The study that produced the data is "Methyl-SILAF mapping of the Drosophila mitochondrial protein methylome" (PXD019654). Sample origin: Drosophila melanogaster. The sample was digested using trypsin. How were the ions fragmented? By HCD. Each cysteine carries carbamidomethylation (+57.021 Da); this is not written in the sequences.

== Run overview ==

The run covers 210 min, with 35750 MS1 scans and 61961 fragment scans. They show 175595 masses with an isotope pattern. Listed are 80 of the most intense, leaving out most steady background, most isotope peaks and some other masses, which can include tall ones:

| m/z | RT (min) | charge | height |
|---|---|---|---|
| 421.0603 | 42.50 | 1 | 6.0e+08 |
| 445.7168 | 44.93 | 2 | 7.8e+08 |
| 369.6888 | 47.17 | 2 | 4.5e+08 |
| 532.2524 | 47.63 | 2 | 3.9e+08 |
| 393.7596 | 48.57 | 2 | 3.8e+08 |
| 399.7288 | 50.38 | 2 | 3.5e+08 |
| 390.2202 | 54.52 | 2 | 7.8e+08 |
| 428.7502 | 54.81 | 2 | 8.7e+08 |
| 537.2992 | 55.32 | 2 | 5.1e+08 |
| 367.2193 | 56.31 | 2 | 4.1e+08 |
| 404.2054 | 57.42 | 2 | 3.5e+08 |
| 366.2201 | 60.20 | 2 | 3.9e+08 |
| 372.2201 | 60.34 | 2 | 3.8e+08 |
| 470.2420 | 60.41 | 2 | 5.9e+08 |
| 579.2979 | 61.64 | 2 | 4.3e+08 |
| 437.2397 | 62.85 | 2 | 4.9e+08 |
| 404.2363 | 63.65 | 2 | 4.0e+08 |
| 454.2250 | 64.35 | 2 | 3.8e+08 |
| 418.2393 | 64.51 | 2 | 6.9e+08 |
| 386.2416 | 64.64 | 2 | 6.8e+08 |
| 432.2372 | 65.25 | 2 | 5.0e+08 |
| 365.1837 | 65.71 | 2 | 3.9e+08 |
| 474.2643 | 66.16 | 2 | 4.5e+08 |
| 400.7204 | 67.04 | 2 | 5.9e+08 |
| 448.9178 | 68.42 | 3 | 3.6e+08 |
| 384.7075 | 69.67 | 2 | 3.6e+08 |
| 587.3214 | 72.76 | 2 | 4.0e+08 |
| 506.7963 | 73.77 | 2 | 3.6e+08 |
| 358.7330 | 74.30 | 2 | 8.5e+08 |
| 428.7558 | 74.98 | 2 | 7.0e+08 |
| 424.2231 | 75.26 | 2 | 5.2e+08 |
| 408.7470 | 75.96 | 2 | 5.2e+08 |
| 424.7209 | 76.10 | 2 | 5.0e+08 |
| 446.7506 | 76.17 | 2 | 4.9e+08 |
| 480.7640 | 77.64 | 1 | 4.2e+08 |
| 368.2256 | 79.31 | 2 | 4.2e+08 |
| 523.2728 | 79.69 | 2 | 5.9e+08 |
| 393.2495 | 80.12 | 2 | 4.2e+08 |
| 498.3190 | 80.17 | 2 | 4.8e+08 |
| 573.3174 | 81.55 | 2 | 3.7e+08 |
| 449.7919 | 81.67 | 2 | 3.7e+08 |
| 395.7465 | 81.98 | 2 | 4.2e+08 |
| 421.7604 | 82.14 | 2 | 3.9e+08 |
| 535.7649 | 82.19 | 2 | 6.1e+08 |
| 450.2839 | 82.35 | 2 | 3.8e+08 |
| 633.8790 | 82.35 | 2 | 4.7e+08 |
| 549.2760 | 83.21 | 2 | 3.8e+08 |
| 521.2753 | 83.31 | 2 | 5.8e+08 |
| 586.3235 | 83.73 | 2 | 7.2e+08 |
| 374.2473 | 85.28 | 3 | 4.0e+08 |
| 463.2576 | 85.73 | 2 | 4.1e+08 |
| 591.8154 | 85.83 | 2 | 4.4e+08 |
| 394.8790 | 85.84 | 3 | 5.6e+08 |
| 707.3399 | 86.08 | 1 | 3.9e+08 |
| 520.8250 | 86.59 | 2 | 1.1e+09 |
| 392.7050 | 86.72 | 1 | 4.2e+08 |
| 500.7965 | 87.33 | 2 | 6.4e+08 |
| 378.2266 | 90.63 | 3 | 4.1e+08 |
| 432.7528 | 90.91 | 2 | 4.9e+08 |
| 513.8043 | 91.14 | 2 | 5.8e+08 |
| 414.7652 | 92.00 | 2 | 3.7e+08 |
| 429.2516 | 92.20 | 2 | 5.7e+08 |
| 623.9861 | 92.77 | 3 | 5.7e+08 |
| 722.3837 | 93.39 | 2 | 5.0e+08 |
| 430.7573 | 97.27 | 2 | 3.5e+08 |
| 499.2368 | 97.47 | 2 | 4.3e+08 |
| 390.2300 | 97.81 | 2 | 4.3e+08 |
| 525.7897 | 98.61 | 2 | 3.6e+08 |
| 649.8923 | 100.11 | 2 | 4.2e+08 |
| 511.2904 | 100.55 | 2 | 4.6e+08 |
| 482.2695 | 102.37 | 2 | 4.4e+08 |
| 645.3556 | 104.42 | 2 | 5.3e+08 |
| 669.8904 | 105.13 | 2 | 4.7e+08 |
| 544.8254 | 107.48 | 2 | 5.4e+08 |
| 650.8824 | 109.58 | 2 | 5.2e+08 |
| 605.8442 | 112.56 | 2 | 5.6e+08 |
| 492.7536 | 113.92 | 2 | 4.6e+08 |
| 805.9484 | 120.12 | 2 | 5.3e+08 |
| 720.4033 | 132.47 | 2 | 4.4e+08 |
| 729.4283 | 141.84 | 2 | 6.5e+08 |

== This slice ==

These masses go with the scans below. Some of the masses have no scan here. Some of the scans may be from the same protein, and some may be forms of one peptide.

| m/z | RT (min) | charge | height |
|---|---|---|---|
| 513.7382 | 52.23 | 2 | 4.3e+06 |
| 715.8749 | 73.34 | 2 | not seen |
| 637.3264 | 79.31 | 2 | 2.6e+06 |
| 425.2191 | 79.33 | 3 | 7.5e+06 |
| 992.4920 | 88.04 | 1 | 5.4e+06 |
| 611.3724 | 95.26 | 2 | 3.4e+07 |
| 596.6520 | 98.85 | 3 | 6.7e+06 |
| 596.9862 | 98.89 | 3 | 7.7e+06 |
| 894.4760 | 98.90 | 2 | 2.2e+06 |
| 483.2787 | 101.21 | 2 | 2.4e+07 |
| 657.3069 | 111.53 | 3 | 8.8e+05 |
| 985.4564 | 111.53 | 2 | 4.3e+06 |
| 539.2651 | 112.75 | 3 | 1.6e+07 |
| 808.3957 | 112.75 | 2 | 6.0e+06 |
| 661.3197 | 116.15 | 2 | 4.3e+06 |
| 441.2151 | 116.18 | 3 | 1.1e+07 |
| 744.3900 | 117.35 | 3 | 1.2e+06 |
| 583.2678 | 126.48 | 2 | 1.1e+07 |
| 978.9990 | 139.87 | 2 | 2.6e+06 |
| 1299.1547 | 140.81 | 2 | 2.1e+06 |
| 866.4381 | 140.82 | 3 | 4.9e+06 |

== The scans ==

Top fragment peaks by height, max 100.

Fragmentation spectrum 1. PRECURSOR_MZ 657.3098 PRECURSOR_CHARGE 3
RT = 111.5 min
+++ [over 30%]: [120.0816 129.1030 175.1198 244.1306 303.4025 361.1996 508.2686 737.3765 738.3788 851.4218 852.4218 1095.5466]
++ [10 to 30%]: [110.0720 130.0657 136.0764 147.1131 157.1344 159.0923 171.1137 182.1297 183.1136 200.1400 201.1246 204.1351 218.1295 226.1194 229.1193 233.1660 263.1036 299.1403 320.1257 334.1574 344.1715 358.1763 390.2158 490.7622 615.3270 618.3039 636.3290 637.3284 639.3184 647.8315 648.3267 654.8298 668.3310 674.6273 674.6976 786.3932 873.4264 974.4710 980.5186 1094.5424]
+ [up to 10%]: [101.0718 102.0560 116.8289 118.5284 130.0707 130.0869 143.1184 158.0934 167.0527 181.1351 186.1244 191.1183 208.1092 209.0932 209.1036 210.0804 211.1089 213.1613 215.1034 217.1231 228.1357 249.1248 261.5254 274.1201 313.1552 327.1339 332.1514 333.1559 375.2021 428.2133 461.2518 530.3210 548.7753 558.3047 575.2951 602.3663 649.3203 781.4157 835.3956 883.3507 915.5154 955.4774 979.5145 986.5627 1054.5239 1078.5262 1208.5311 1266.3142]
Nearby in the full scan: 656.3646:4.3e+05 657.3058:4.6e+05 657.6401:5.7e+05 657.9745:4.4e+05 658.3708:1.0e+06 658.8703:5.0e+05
Top hit: EVFDGYDGLTSGNGPAWGK
Assignment confidence: fairly confident, 90%
Alternatives: n/a
Source protein: Probable cytochrome P450 12e1, mitochondrial (Cyp12e1, Q9VGZ0)
Marked peaks: 147.11 [y1+ +K]; 204.14 [y2+ +G]; 390.22 [y3+ +W]; 461.25 [y4+ +A]; 558.30 [y5+ +P]; 615.33 [y6+ +G]; 786.39 [y8+ +GN]; 873.43 [y9+ +S]; 974.47 [y10+ +T]; 229.12 [b2+ +EV]; 883.35 [b8+]; 129.10 [y1-H2O+]; 130.09 [y1-NH3+]; 186.12 [y2-H2O+]; 428.21 [y9-H2O++]; 211.11 [b2-H2O+]; 358.18 [b3-H2O+]; 102.06 [a1+]; 201.12 [a2+]; 226.12 [int. GPA]; 320.13 [int. FDG]; 120.08 [F immonium]; 136.08 [Y immonium]; 159.09 [W immonium]

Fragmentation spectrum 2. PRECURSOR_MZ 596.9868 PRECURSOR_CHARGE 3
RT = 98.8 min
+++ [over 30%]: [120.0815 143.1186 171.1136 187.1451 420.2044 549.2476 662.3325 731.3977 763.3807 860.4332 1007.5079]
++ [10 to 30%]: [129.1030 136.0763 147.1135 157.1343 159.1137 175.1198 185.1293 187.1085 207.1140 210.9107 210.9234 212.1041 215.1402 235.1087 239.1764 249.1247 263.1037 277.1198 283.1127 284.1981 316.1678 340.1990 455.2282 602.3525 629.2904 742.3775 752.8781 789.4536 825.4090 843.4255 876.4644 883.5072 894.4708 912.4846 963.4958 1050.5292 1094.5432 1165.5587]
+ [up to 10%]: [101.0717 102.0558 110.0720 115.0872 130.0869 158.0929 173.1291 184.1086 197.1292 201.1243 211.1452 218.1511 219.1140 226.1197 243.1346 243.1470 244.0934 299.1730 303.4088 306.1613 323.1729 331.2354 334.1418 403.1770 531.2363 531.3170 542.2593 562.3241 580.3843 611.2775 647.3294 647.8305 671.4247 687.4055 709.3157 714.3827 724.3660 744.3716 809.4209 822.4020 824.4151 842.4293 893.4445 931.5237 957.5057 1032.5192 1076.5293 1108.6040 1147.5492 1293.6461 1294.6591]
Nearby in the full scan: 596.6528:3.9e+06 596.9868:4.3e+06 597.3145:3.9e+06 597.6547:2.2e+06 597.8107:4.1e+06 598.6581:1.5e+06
Top hit: GILPNKDSSLTIENMR with an M+1 precursor
Assignment confidence: confident, 99%
Alternatives: n/a
Source protein: Probable cytochrome P450 12e1, mitochondrial (Cyp12e1, Q9VGZ0)
Marked peaks: 175.12 [y1+ +R]; 306.16 [y2+ +M]; 420.20 [y3+ +N]; 549.25 [y4+ +E]; 662.33 [y5+ +I]; 763.38 [y6+ +T]; 876.46 [y7+ +L]; 963.50 [y8+ +S]; 1050.53 [y9+ +S]; 1165.56 [y10+ +D]; 1293.65 [y11+ +K]; 647.33 [y11++]; 752.88 [y13++ +PN]; 809.42 [y14++ +L]; 171.11 [b2+ +GI]; 284.20 [b3+ +L]; 912.48 [b9+]; 158.09 [y1-NH3+]; 403.18 [y3-NH3+]; 531.24 [y4-H2O+]; 1032.52 [y9-H2O+]; 1147.55 [y10-H2O+]; 744.37 [y13-NH3++]; 894.47 [b9-H2O+]; 1108.60 [b11-H2O+]; 143.12 [a2+]; 173.13 [int. SL-CO]; 184.11 [int. PN-CO]; 187.15 [int. LT-CO]; 197.13 [int. LT-H2O]; 201.12 [int. SL]; 211.15 [int. LP]; 212.10 [int. PN]; 215.14 [int. LT]; 243.13 [int. IE]; 243.15 [int. NK]; 244.09 [int. EN]; 340.20 [int. PNK]; 455.23 [int. PNKD]; 542.26 [int. PNKDS]; 629.29 [int. PNKDSS]; 102.06 [E immonium]; 647.83 [y11++ iso1]; 1294.66 [y11+ iso1]

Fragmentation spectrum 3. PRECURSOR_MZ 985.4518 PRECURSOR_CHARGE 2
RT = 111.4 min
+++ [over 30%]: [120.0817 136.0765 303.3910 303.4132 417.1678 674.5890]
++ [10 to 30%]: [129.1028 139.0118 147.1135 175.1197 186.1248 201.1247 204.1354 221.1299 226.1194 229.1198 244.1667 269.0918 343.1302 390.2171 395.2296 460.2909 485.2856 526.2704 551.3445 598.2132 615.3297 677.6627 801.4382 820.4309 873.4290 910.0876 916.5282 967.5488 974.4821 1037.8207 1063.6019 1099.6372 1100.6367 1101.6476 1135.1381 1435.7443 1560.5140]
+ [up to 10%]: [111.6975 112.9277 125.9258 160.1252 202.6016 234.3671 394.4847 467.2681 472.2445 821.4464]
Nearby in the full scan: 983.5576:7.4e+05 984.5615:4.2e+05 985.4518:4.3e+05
Same neutral mass as scan 1, in a different charge state and at about the same time. The peaks in common include that scan's b2+, y1+, y2+, y3+, y6+, y9+ and y10+.
Top hit: EVFDGYDGLTSGNGPAWGK
Assignment confidence: fairly confident, 90%
Alternatives: n/a
Source protein: Probable cytochrome P450 12e1, mitochondrial (Cyp12e1, Q9VGZ0)
Marked peaks: 147.11 [y1+ +K]; 204.14 [y2+ +G]; 390.22 [y3+ +W]; 615.33 [y6+ +GPA]; 873.43 [y9+ +SGN]; 974.48 [y10+ +T]; 229.12 [b2+ +EV]; 129.10 [y1-H2O+]; 186.12 [y2-H2O+]; 201.12 [a2+]; 226.12 [int. GPA]; 120.08 [F immonium]; 136.08 [Y immonium]

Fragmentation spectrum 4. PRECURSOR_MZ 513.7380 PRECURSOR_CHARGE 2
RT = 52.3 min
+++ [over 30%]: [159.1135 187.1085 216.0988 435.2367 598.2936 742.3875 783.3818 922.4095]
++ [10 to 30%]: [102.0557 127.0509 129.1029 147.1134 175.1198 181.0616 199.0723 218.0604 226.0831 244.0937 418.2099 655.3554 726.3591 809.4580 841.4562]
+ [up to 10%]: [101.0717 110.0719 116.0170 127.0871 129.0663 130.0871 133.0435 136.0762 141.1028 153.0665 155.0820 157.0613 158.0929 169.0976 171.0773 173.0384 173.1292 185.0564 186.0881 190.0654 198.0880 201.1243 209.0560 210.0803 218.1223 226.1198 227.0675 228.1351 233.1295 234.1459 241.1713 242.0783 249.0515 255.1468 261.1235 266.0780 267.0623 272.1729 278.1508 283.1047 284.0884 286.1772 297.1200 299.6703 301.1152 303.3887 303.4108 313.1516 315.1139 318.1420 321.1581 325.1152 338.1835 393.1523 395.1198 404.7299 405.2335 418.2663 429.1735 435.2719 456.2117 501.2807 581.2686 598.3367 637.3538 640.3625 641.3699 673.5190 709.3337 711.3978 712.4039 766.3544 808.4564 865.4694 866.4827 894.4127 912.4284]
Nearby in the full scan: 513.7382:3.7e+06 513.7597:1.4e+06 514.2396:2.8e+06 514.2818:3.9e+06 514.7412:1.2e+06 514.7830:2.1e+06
Top hit: NEGQYPYR
Assignment confidence: confident, 99%
Alternatives: n/a
Source protein: Probable cytochrome P450 12e1, mitochondrial (Cyp12e1, Q9VGZ0)
Marked peaks: 175.12 [y1+ +R]; 338.18 [y2+ +Y]; 435.24 [y3+ +P]; 726.36 [y5+ +QY]; 783.38 [y6+ +G]; 912.43 [y7+ +E]; 244.09 [b2+ +NE]; 301.12 [b3+ +G]; 429.17 [b4+ +Q]; 158.09 [y1-NH3+]; 321.16 [y2-NH3+]; 418.21 [y3-NH3+]; 581.27 [y4-NH3+]; 709.33 [y5-NH3+]; 766.35 [y6-NH3+]; 894.41 [y7-H2O+]; 226.08 [b2-H2O+]; 227.07 [b2-NH3+]; 283.10 [b3-H2O+]; 284.09 [b3-NH3+]; 216.10 [a2+]; 186.09 [int. GQ]; 233.13 [int. YP-CO]; 261.12 [int. YP]; 101.07 [Q immonium]; 102.06 [E immonium]; 136.08 [Y immonium]

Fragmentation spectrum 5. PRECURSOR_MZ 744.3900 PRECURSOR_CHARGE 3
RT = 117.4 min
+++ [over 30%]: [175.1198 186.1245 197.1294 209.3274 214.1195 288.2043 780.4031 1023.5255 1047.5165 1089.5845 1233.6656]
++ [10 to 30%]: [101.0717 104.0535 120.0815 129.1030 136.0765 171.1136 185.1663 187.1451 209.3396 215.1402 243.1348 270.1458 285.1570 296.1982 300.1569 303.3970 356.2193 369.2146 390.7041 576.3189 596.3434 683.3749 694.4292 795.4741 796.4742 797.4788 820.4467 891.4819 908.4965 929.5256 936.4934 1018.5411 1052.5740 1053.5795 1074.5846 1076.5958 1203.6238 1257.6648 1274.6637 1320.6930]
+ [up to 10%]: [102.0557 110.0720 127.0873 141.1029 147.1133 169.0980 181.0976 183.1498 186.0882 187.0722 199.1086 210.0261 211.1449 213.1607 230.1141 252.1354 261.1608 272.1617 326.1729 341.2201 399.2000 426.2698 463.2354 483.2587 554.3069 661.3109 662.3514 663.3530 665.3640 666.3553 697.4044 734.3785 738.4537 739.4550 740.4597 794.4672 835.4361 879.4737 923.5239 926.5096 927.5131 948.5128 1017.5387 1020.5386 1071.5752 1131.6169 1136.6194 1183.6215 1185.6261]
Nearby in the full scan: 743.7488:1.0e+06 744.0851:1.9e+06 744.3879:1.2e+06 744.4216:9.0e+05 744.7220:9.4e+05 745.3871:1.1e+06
Top hit: IIRDPVTQEMPDDFAVDIR with an M+1 precursor
Assignment confidence: leaning, 80%
Alternatives: other [doubtful, 20%]
Source protein: Probable cytochrome P450 12e1, mitochondrial (Cyp12e1, Q9VGZ0), if the peptide is right
Marked peaks: 175.12 [y1+ +R]; 288.20 [y2+ +I]; 835.44 [y7+]; 1047.52 [y9+ +PD]; 694.43 [b6+]; 795.47 [b7+ +T]; 1052.57 [b9+ +QE]; 1183.62 [b10+ +M]; 101.07 [Q immonium]; 102.06 [E immonium]; 104.05 [M immonium]; 120.08 [F immonium]; 796.47 [b7+ iso1]; 797.48 [b7+ iso2]; 1053.58 [b9+ iso1]

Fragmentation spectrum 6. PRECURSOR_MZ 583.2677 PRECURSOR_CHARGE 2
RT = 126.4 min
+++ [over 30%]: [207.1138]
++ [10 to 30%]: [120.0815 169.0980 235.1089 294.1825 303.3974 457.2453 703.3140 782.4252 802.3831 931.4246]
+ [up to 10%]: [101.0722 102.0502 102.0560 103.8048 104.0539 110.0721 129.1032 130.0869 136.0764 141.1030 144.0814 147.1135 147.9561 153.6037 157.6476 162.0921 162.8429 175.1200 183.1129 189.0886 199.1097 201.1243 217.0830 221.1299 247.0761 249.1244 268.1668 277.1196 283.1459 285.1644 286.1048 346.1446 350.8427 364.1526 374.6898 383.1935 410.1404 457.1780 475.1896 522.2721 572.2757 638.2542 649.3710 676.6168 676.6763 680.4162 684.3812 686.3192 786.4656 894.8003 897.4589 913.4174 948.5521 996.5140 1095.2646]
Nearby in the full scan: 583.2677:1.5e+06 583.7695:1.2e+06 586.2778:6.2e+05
Top hit: SFEVMDYFK
Assignment confidence: confident, 99%
Alternatives: n/a
Source protein: Probable cytochrome P450 12e1, mitochondrial (Cyp12e1, Q9VGZ0)
Marked peaks: 147.11 [y1+ +K]; 294.18 [y2+ +F]; 457.25 [y3+ +Y]; 572.28 [y4+ +D]; 703.31 [y5+ +M]; 802.38 [y6+ +V]; 931.42 [y7+ +E]; 235.11 [b2+ +SF]; 364.15 [b3+ +E]; 129.10 [y1-H2O+]; 130.09 [y1-NH3+]; 913.42 [y7-H2O+]; 346.14 [b3-H2O+]; 207.11 [a2+]; 247.08 [int. MD]; 249.12 [int. FE-CO]; 277.12 [int. FE]; 410.14 [int. MDY]; 475.19 [int. EVMD]; 102.06 [E immonium]; 104.05 [M immonium]; 120.08 [F immonium]; 136.08 [Y immonium]

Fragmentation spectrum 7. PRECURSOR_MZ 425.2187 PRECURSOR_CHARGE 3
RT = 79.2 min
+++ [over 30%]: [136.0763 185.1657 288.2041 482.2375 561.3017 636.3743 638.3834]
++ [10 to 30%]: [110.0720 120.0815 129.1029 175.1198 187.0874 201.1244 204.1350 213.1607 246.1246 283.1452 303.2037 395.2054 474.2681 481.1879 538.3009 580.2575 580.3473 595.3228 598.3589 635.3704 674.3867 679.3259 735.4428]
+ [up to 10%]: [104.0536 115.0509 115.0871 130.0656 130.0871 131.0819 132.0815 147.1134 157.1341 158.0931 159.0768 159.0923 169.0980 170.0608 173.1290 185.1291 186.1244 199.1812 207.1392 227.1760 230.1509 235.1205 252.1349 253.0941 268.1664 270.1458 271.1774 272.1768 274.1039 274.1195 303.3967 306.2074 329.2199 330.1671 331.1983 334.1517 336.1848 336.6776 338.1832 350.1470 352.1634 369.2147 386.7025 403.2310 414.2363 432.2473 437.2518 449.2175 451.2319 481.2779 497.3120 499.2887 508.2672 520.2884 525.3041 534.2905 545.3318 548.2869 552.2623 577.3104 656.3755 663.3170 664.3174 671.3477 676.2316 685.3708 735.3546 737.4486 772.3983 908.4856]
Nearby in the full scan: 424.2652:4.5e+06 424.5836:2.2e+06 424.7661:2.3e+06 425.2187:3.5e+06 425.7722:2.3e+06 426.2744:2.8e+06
Top hit: MPHDVVLSGYR
Assignment confidence: confident, 99%
Alternatives: n/a
Source protein: Probable cytochrome P450 12e1, mitochondrial (Cyp12e1, Q9VGZ0)
Marked peaks: 175.12 [y1+ +R]; 338.18 [y2+ +Y]; 395.21 [y3+ +G]; 482.24 [y4+ +S]; 595.32 [y5+ +L]; 908.49 [y8+ +DVV]; 481.19 [b4+]; 580.26 [b5+ +V]; 679.33 [b6+ +V]; 158.09 [y1-NH3+]; 577.31 [y5-H2O+]; 552.26 [a5+]; 350.15 [int. PHD]; 352.16 [int. HDV]; 449.22 [int. PHDV]; 451.23 [int. HDVV]; 548.29 [int. PHDVV]; 104.05 [M immonium]; 110.07 [H immonium]; 136.08 [Y immonium]
Another precursor seems to contribute: TKTPAVLSADLR (3+), giving 230.15 [b2+]; 288.20 [y2+]; 331.20 [b3+]; 403.23 [y3+]; 474.27 [y4+]; 499.29 [b5+]; 561.30 [y5+]; 598.36 [b6+]; 674.39 [y6+]

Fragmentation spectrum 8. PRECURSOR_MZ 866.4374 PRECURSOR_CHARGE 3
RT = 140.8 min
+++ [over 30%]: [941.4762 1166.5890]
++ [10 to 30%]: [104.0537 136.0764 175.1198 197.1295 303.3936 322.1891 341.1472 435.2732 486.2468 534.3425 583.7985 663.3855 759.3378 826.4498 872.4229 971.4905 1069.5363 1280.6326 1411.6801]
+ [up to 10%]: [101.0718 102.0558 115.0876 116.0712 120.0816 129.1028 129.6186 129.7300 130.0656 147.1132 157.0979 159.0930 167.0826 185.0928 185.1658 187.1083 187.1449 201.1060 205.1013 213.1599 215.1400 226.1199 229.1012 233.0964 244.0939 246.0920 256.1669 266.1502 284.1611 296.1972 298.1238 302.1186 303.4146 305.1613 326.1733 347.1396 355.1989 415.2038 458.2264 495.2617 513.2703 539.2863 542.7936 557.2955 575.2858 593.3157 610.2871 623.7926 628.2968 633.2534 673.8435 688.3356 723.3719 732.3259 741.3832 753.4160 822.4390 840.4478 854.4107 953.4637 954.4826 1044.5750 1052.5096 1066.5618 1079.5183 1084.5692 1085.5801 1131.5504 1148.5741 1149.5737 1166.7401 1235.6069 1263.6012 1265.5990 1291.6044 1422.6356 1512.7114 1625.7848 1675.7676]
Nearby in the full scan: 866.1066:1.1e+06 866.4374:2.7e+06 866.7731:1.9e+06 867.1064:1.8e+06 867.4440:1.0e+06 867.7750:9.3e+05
Top hit: MPSVAGTDLVLTMNPQDYEVIFR with an M+1 precursor
Assignment confidence: confident, 99%
Alternatives: n/a
Source protein: Probable cytochrome P450 12e1, mitochondrial (Cyp12e1, Q9VGZ0)
Marked peaks: 175.12 [y1+ +R]; 322.19 [y2+ +F]; 435.27 [y3+ +I]; 534.34 [y4+ +V]; 663.39 [y5+ +E]; 826.45 [y6+ +Y]; 941.48 [y7+ +D]; 1069.54 [y8+ +Q]; 1166.59 [y9+ +P]; 583.80 [y9++]; 1280.63 [y10+ +N]; 1411.68 [y11+ +M]; 1512.71 [y12+ +T]; 229.10 [b2+ +MP]; 415.20 [b4+ +SV]; 759.34 [b8+]; 872.42 [b9+ +L]; 971.49 [b10+ +V]; 1084.57 [b11+ +L]; 305.16 [y2-NH3+]; 1052.51 [y8-NH3+]; 1148.57 [y9-H2O+]; 575.29 [y9-NH3++]; 1263.60 [y10-NH3+]; 298.12 [b3-H2O+]; 854.41 [b9-H2O+]; 1066.56 [b11-H2O+]; 201.11 [a2+]; 157.10 [int. PS-CO]; 167.08 [int. PS-H2O]; 185.09 [int. PS]; 185.17 [int. LV-CO]; 187.11 [int. SV]; 187.14 [int. LT-CO]; 197.13 [int. LT-H2O]; 205.10 [int. TM-CO]; 213.16 [int. LV]; 215.14 [int. LT]; 226.12 [int. PQ]; 233.10 [int. TM]; 244.09 [int. QD]; 246.09 [int. MN]; 266.15 [int. PSV-H2O]; 284.16 [int. PSV]; 341.15 [int. PQD]; 347.14 [int. TMN]; 355.20 [int. PSVA]; 513.27 [int. PSVAGT]; 633.25 [int. PQDYE]; 732.33 [int. PQDYEV]; 101.07 [Q immonium]; 102.06 [E immonium]; 104.05 [M immonium]; 120.08 [F immonium]; 136.08 [Y immonium]; 1085.58 [b11+ iso1]; 1149.57 [y9-H2O+ iso1]

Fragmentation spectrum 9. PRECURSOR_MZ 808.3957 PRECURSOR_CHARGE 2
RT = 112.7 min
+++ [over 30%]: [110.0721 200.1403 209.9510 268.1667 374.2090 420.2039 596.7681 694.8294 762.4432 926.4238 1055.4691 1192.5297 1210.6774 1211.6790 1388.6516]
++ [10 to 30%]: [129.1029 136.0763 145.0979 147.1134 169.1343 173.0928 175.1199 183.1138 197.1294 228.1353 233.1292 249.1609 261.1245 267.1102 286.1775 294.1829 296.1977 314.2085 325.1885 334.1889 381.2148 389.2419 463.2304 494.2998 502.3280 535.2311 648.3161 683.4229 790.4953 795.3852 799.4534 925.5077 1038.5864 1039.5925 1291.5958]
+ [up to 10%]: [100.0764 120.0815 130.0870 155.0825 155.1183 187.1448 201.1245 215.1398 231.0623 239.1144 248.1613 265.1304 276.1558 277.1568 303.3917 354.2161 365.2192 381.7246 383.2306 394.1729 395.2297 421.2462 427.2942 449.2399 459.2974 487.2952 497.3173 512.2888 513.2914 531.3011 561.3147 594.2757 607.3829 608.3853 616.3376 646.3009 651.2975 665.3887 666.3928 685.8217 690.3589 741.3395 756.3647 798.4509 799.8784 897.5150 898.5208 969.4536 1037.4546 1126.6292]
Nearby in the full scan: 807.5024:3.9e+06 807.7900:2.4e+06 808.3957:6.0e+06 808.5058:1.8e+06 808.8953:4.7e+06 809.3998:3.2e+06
Top hit: NLPVHEMFLDMNR
Assignment confidence: confident, 99%
Alternatives: n/a
Source protein: Probable cytochrome P450 12e1, mitochondrial (Cyp12e1, Q9VGZ0)
Marked peaks: 175.12 [y1+ +R]; 420.20 [y3+ +MN]; 535.23 [y4+ +D]; 648.32 [y5+ +L]; 795.39 [y6+ +F]; 926.42 [y7+ +M]; 1055.47 [y8+ +E]; 1192.53 [y9+ +H]; 596.77 [y9++]; 1291.60 [y10+ +V]; 646.30 [y10++]; 1388.65 [y11+ +P]; 694.83 [y11++]; 228.14 [b2+ +NL]; 325.19 [b3+ +P]; 561.31 [b5+ +VH]; 690.36 [b6+ +E]; 1037.45 [y8-H2O+]; 685.82 [y11-H2O++]; 200.14 [a2+]; 799.88 [p-NH3++]; 334.19 [int. PVH]; 463.23 [int. PVHE]; 594.28 [int. PVHEM]; 741.34 [int. PVHEMF]; 110.07 [H immonium]; 120.08 [F immonium]

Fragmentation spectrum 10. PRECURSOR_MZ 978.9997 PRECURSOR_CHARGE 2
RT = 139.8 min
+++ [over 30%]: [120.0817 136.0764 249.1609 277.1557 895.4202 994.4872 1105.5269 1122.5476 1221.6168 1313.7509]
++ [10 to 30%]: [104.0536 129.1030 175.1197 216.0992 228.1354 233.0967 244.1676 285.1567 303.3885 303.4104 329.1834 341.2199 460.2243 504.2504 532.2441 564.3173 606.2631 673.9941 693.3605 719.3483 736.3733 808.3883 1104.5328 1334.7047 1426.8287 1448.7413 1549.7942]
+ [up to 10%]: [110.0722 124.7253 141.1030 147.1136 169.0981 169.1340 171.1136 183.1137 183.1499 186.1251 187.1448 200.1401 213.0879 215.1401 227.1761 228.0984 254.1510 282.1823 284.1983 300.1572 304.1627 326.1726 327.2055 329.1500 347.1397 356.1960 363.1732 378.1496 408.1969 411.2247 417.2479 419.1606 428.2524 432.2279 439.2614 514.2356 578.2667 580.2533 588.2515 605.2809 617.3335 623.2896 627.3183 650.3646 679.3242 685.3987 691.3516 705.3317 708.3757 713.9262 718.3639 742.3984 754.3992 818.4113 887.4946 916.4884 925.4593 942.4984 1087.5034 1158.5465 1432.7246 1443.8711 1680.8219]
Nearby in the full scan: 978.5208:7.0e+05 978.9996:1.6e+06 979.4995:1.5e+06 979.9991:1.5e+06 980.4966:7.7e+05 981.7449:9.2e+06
Top hit: LYMTNLVQVSDEFLER
Assignment confidence: confident, 99%
Alternatives: n/a
Source protein: Probable cytochrome P450 12e1, mitochondrial (Cyp12e1, Q9VGZ0)
Marked peaks: 175.12 [y1+ +R]; 304.16 [y2+ +E]; 417.25 [y3+ +L]; 564.32 [y4+ +F]; 693.36 [y5+ +E]; 808.39 [y6+ +D]; 895.42 [y7+ +S]; 994.49 [y8+ +V]; 1122.55 [y9+ +Q]; 1221.62 [y10+ +V]; 1334.70 [y11+ +L]; 1448.74 [y12+ +N]; 1549.79 [y13+ +T]; 1680.82 [y14+ +M]; 277.16 [b2+ +LY]; 408.20 [b3+ +M]; 623.29 [b5+ +TN]; 736.37 [b6+ +L]; 1104.53 [y9-H2O+]; 1105.53 [y9-NH3+]; 605.28 [b5-H2O+]; 606.26 [b5-NH3+]; 718.36 [b6-H2O+]; 719.35 [b6-NH3+]; 818.41 [b7-NH3+]; 249.16 [a2+]; 708.38 [a6+]; 200.14 [int. NL-CO]; 216.10 [int. TN]; 228.14 [int. NL]; 233.10 [int. MT]; 327.21 [int. NLV]; 329.18 [int. TNL]; 341.22 [int. LVQ]; 347.14 [int. MTN]; 428.25 [int. TNLV]; 460.22 [int. MTNL]; 104.05 [M immonium]; 120.08 [F immonium]; 136.08 [Y immonium]

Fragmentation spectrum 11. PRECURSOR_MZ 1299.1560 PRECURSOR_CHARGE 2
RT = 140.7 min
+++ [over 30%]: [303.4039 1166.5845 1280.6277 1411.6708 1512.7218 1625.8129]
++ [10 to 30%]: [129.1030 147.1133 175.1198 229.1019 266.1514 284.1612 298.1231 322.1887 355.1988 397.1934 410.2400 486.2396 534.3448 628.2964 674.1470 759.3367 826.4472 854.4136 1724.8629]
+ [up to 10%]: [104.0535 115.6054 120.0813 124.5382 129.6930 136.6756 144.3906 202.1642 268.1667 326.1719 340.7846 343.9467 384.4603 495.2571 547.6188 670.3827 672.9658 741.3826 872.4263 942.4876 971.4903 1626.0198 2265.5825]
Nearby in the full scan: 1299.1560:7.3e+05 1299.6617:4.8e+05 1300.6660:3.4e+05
Top hit: MPSVAGTDLVLTMNPQDYEVIFR with an M+1 precursor
Assignment confidence: confident, 99%
Alternatives: n/a
Source protein: Probable cytochrome P450 12e1, mitochondrial (Cyp12e1, Q9VGZ0)
Marked peaks: 175.12 [y1+ +R]; 322.19 [y2+ +F]; 534.34 [y4+ +VI]; 826.45 [y6+ +YE]; 1166.58 [y9+ +PQD]; 1280.63 [y10+ +N]; 1411.67 [y11+ +M]; 1512.72 [y12+ +T]; 1625.81 [y13+ +L]; 1724.86 [y14+ +V]; 229.10 [b2+ +MP]; 486.24 [b5+ +SVA]; 759.34 [b8+ +GTD]; 872.43 [b9+ +L]; 971.49 [b10+ +V]; 298.12 [b3-H2O+]; 397.19 [b4-H2O+]; 854.41 [b9-H2O+]; 266.15 [int. PSV-H2O]; 284.16 [int. PSV]; 355.20 [int. PSVA]; 104.05 [M immonium]; 120.08 [F immonium]

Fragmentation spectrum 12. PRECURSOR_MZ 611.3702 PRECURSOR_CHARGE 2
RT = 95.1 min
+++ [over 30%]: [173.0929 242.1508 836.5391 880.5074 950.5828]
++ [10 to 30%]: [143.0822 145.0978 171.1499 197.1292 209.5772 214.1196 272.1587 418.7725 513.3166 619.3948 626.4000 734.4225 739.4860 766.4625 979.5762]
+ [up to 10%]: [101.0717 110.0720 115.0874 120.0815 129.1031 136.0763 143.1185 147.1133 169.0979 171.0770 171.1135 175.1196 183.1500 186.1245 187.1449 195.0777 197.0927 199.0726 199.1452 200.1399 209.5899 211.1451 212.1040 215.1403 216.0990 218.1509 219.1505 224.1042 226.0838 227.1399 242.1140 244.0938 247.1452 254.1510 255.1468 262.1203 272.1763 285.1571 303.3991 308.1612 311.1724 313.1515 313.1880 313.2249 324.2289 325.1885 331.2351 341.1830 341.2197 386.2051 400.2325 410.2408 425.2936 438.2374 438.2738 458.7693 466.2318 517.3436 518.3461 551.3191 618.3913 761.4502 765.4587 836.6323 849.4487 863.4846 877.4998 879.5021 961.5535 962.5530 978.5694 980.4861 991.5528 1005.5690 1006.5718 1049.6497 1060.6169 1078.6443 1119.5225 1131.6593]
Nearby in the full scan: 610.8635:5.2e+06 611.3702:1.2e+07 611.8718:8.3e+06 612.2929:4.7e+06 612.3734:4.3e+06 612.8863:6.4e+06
Top hit: TAVNPILLQPR
Assignment confidence: confident, 99%
Alternatives: n/a
Source protein: Probable cytochrome P450 12e1, mitochondrial (Cyp12e1, Q9VGZ0)
Marked peaks: 175.12 [y1+ +R]; 272.18 [y2+ +P]; 400.23 [y3+ +Q]; 513.32 [y4+ +L]; 626.40 [y5+ +L]; 739.49 [y6+ +I]; 836.54 [y7+ +P]; 418.77 [y7++]; 1049.65 [y9+ +VN]; 173.09 [b2+ +TA]; 272.16 [b3+ +V]; 386.21 [b4+ +N]; 255.15 [y2-NH3+]; 254.15 [b3-H2O+]; 466.23 [b5-NH3+]; 145.10 [a2+]; 285.16 [int. AVN]; 311.17 [int. VNP]; 324.23 [int. PIL]; 325.19 [int. NPI]; 438.27 [int. NPIL]; 101.07 [Q immonium]

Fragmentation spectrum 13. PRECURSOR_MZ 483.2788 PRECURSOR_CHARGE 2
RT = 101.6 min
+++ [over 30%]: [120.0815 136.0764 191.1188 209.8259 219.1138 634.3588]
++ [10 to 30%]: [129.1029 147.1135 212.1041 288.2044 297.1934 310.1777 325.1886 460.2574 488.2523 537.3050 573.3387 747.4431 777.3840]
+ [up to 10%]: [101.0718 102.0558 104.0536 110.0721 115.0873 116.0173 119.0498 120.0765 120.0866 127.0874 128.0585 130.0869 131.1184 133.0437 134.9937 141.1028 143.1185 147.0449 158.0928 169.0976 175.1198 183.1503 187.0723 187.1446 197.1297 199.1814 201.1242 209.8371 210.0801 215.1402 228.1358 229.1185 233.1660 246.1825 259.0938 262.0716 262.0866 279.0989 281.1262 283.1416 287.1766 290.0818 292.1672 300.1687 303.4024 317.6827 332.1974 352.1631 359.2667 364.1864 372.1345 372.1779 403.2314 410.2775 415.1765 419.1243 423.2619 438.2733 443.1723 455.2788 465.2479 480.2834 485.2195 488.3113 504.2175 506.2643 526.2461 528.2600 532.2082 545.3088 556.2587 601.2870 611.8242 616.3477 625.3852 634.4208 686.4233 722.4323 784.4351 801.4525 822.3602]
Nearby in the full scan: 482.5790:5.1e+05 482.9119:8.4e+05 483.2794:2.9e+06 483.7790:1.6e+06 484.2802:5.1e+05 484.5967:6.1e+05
Top hit: AFLPGGLYK
Assignment confidence: confident, 99%
Alternatives: n/a
Source protein: Probable cytochrome P450 12e1, mitochondrial (Cyp12e1, Q9VGZ0)
Marked peaks: 147.11 [y1+ +K]; 310.18 [y2+ +Y]; 423.26 [y3+ +L]; 480.28 [y4+ +G]; 537.31 [y5+ +G]; 634.36 [y6+ +P]; 317.68 [y6++]; 747.44 [y7+ +L]; 219.11 [b2+ +AF]; 332.20 [b3+ +L]; 129.10 [y1-H2O+]; 130.09 [y1-NH3+]; 292.17 [y2-H2O+]; 191.12 [a2+]; 212.10 [int. PGG]; 228.14 [int. GGL]; 325.19 [int. LPGG]; 488.25 [int. PGGLY]; 120.08 [F immonium]; 136.08 [Y immonium]

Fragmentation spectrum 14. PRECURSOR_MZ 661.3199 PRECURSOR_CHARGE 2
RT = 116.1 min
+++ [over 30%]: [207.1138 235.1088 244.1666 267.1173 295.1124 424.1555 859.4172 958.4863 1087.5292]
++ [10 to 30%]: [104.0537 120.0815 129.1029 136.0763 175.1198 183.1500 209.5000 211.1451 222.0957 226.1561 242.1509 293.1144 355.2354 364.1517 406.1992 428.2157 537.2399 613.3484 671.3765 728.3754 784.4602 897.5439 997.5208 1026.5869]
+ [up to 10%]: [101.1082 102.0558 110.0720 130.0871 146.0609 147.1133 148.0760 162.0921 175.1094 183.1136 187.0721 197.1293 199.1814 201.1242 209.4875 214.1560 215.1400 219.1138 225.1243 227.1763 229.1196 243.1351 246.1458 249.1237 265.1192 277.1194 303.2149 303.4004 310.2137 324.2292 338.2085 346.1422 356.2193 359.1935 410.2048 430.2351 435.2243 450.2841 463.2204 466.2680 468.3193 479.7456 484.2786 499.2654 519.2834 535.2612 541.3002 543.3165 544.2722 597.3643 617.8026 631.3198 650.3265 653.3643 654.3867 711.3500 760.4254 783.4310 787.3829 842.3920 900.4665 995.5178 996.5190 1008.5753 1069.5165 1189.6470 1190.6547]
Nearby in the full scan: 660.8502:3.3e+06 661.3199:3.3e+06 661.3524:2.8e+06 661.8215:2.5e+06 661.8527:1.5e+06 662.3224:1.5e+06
Relative to scan 6, this peptide measures about 156.10 Da heavier. Shared peaks include that scan's b2+ and b3+. Moved by the same mass: that scan's y1+ to 303.21 (y2+ here), y2+ to 450.28 (y3+ here), y3+ to 613.35 (y4+ here), y4+ to 728.38 (y5+ here), y5+ to 859.42 (y6+ here).
Top hit: SFEVMDYFKR
Assignment confidence: confident, 99%
Alternatives: n/a
Source protein: Probable cytochrome P450 12e1, mitochondrial (Cyp12e1, Q9VGZ0)
Marked peaks: 175.12 [y1+ +R]; 303.21 [y2+ +K]; 450.28 [y3+ +F]; 613.35 [y4+ +Y]; 728.38 [y5+ +D]; 859.42 [y6+ +M]; 958.49 [y7+ +V]; 479.75 [y7++]; 1087.53 [y8+ +E]; 544.27 [y8++]; 617.80 [y9++ +F]; 235.11 [b2+ +SF]; 364.15 [b3+ +E]; 463.22 [b4+ +V]; 711.35 [y5-NH3+]; 842.39 [y6-NH3+]; 1069.52 [y8-H2O+]; 535.26 [y8-H2O++]; 346.14 [b3-H2O+]; 207.11 [a2+]; 435.22 [a4+]; 101.11 [K immonium]; 102.06 [E immonium]; 104.05 [M immonium]; 120.08 [F immonium]; 136.08 [Y immonium]
Another precursor seems to contribute: MYELIQIADPK (2+), giving 147.11 [y1+]; 244.17 [y2+]; 295.11 [b2+]; 359.19 [y3+]; 424.16 [b3+]; 537.24 [b4+]; 543.32 [y5+]; 650.33 [b5+]; 671.38 [y6+]; 784.46 [y7+]; 897.54 [y8+]; 1026.59 [y9+]; 1189.65 [y10+]

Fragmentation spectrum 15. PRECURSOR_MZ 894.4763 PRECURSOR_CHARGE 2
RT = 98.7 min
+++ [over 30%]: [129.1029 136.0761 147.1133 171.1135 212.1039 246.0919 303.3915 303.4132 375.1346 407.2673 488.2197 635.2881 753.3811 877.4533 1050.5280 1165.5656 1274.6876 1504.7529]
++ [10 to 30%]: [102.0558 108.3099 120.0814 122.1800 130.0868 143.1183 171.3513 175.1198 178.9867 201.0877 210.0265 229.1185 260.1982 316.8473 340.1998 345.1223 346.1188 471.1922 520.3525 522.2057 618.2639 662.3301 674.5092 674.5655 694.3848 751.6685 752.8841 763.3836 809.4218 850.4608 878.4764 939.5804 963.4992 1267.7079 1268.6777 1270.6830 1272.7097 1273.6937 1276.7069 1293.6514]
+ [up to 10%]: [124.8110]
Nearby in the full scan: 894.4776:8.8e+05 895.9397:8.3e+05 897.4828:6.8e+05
Top hit: GILPNKDSSLTIENMR
Assignment confidence: confident, 99%
Alternatives: n/a
Source protein: Probable cytochrome P450 12e1, mitochondrial (Cyp12e1, Q9VGZ0)
Marked peaks: 175.12 [y1+ +R]; 662.33 [y5+]; 763.38 [y6+ +T]; 963.50 [y8+ +SL]; 1050.53 [y9+ +S]; 1165.57 [y10+ +D]; 1293.65 [y11+ +K]; 1504.75 [y13+ +PN]; 752.88 [y13++]; 809.42 [y14++ +L]; 171.11 [b2+ +GI]; 143.12 [a2+]; 340.20 [int. PNK]; 375.13 [int. ENM]; 488.22 [int. IENM]; 102.06 [E immonium]

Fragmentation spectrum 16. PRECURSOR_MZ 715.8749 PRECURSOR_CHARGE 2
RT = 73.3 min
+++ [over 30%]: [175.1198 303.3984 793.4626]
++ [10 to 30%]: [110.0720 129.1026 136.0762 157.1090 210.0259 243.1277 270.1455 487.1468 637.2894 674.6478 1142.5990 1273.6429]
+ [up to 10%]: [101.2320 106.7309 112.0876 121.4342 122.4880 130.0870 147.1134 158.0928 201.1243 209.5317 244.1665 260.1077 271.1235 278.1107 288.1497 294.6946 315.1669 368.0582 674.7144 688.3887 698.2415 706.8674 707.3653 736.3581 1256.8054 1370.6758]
Top hit: RMPHDVVLSGYR with an M+1 precursor
Assignment confidence: fairly confident, 90%
Alternatives: n/a
Source protein: Probable cytochrome P450 12e1, mitochondrial (Cyp12e1, Q9VGZ0)
Marked peaks: 175.12 [y1+ +R]; 793.46 [y7+]; 1142.60 [y10+ +PHD]; 1273.64 [y11+ +M]; 288.15 [b2+ +RM]; 637.29 [b5+ +PHD]; 736.36 [b6+ +V]; 157.11 [y1-H2O+]; 158.09 [y1-NH3+]; 271.12 [b2-NH3+]; 706.87 [p-NH3++]; 110.07 [H immonium]; 112.09 [R-NH3 immonium]; 136.08 [Y immonium]; 707.37 [p-NH3++ iso1]

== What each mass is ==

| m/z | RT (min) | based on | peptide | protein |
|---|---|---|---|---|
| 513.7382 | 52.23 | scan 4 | NEGQYPYR | Cyp12e1 |
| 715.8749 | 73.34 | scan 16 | RMPHDVVLSGYR with an M+1 precursor | Cyp12e1 |
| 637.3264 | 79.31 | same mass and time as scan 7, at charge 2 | MPHDVVLSGYR | Cyp12e1 |
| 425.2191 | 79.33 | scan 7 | MPHDVVLSGYR | Cyp12e1 |
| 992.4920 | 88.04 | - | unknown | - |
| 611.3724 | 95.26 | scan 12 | TAVNPILLQPR | Cyp12e1 |
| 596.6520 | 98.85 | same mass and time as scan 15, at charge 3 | GILPNKDSSLTIENMR | Cyp12e1 |
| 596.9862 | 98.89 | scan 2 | GILPNKDSSLTIENMR with an M+1 precursor | Cyp12e1 |
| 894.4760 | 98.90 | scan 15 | GILPNKDSSLTIENMR | Cyp12e1 |
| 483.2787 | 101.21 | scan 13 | AFLPGGLYK | Cyp12e1 |
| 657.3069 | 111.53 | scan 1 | EVFDGYDGLTSGNGPAWGK | Cyp12e1 |
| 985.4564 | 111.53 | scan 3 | EVFDGYDGLTSGNGPAWGK | Cyp12e1 |
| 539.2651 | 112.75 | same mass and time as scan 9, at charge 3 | NLPVHEMFLDMNR | Cyp12e1 |
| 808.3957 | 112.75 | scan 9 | NLPVHEMFLDMNR | Cyp12e1 |
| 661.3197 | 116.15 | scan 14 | SFEVMDYFKR | Cyp12e1 |
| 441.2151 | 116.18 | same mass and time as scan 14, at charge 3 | SFEVMDYFKR | Cyp12e1 |
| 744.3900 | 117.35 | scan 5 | IIRDPVTQEMPDDFAVDIR with an M+1 precursor (uncertain) | Cyp12e1, if the peptide is right |
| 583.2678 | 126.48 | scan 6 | SFEVMDYFK | Cyp12e1 |
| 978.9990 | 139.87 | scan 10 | LYMTNLVQVSDEFLER | Cyp12e1 |
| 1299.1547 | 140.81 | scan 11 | MPSVAGTDLVLTMNPQDYEVIFR with an M+1 precursor | Cyp12e1 |
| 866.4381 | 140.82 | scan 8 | MPSVAGTDLVLTMNPQDYEVIFR with an M+1 precursor | Cyp12e1 |

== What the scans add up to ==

- Scans 1, 2, 3, 4, 6, 7, 8, 9, 10, 11, 12, 13, 14, 15 and 16: 12 peptides of Probable cytochrome P450 12e1, mitochondrial (Cyp12e1, Q9VGZ0). These scans cover residues 52-73, 81-111, 113-122, 127-145, 148-158, 162-177, 355-370 and 395-406 of its 522 residues. Scan 5 may belong here too.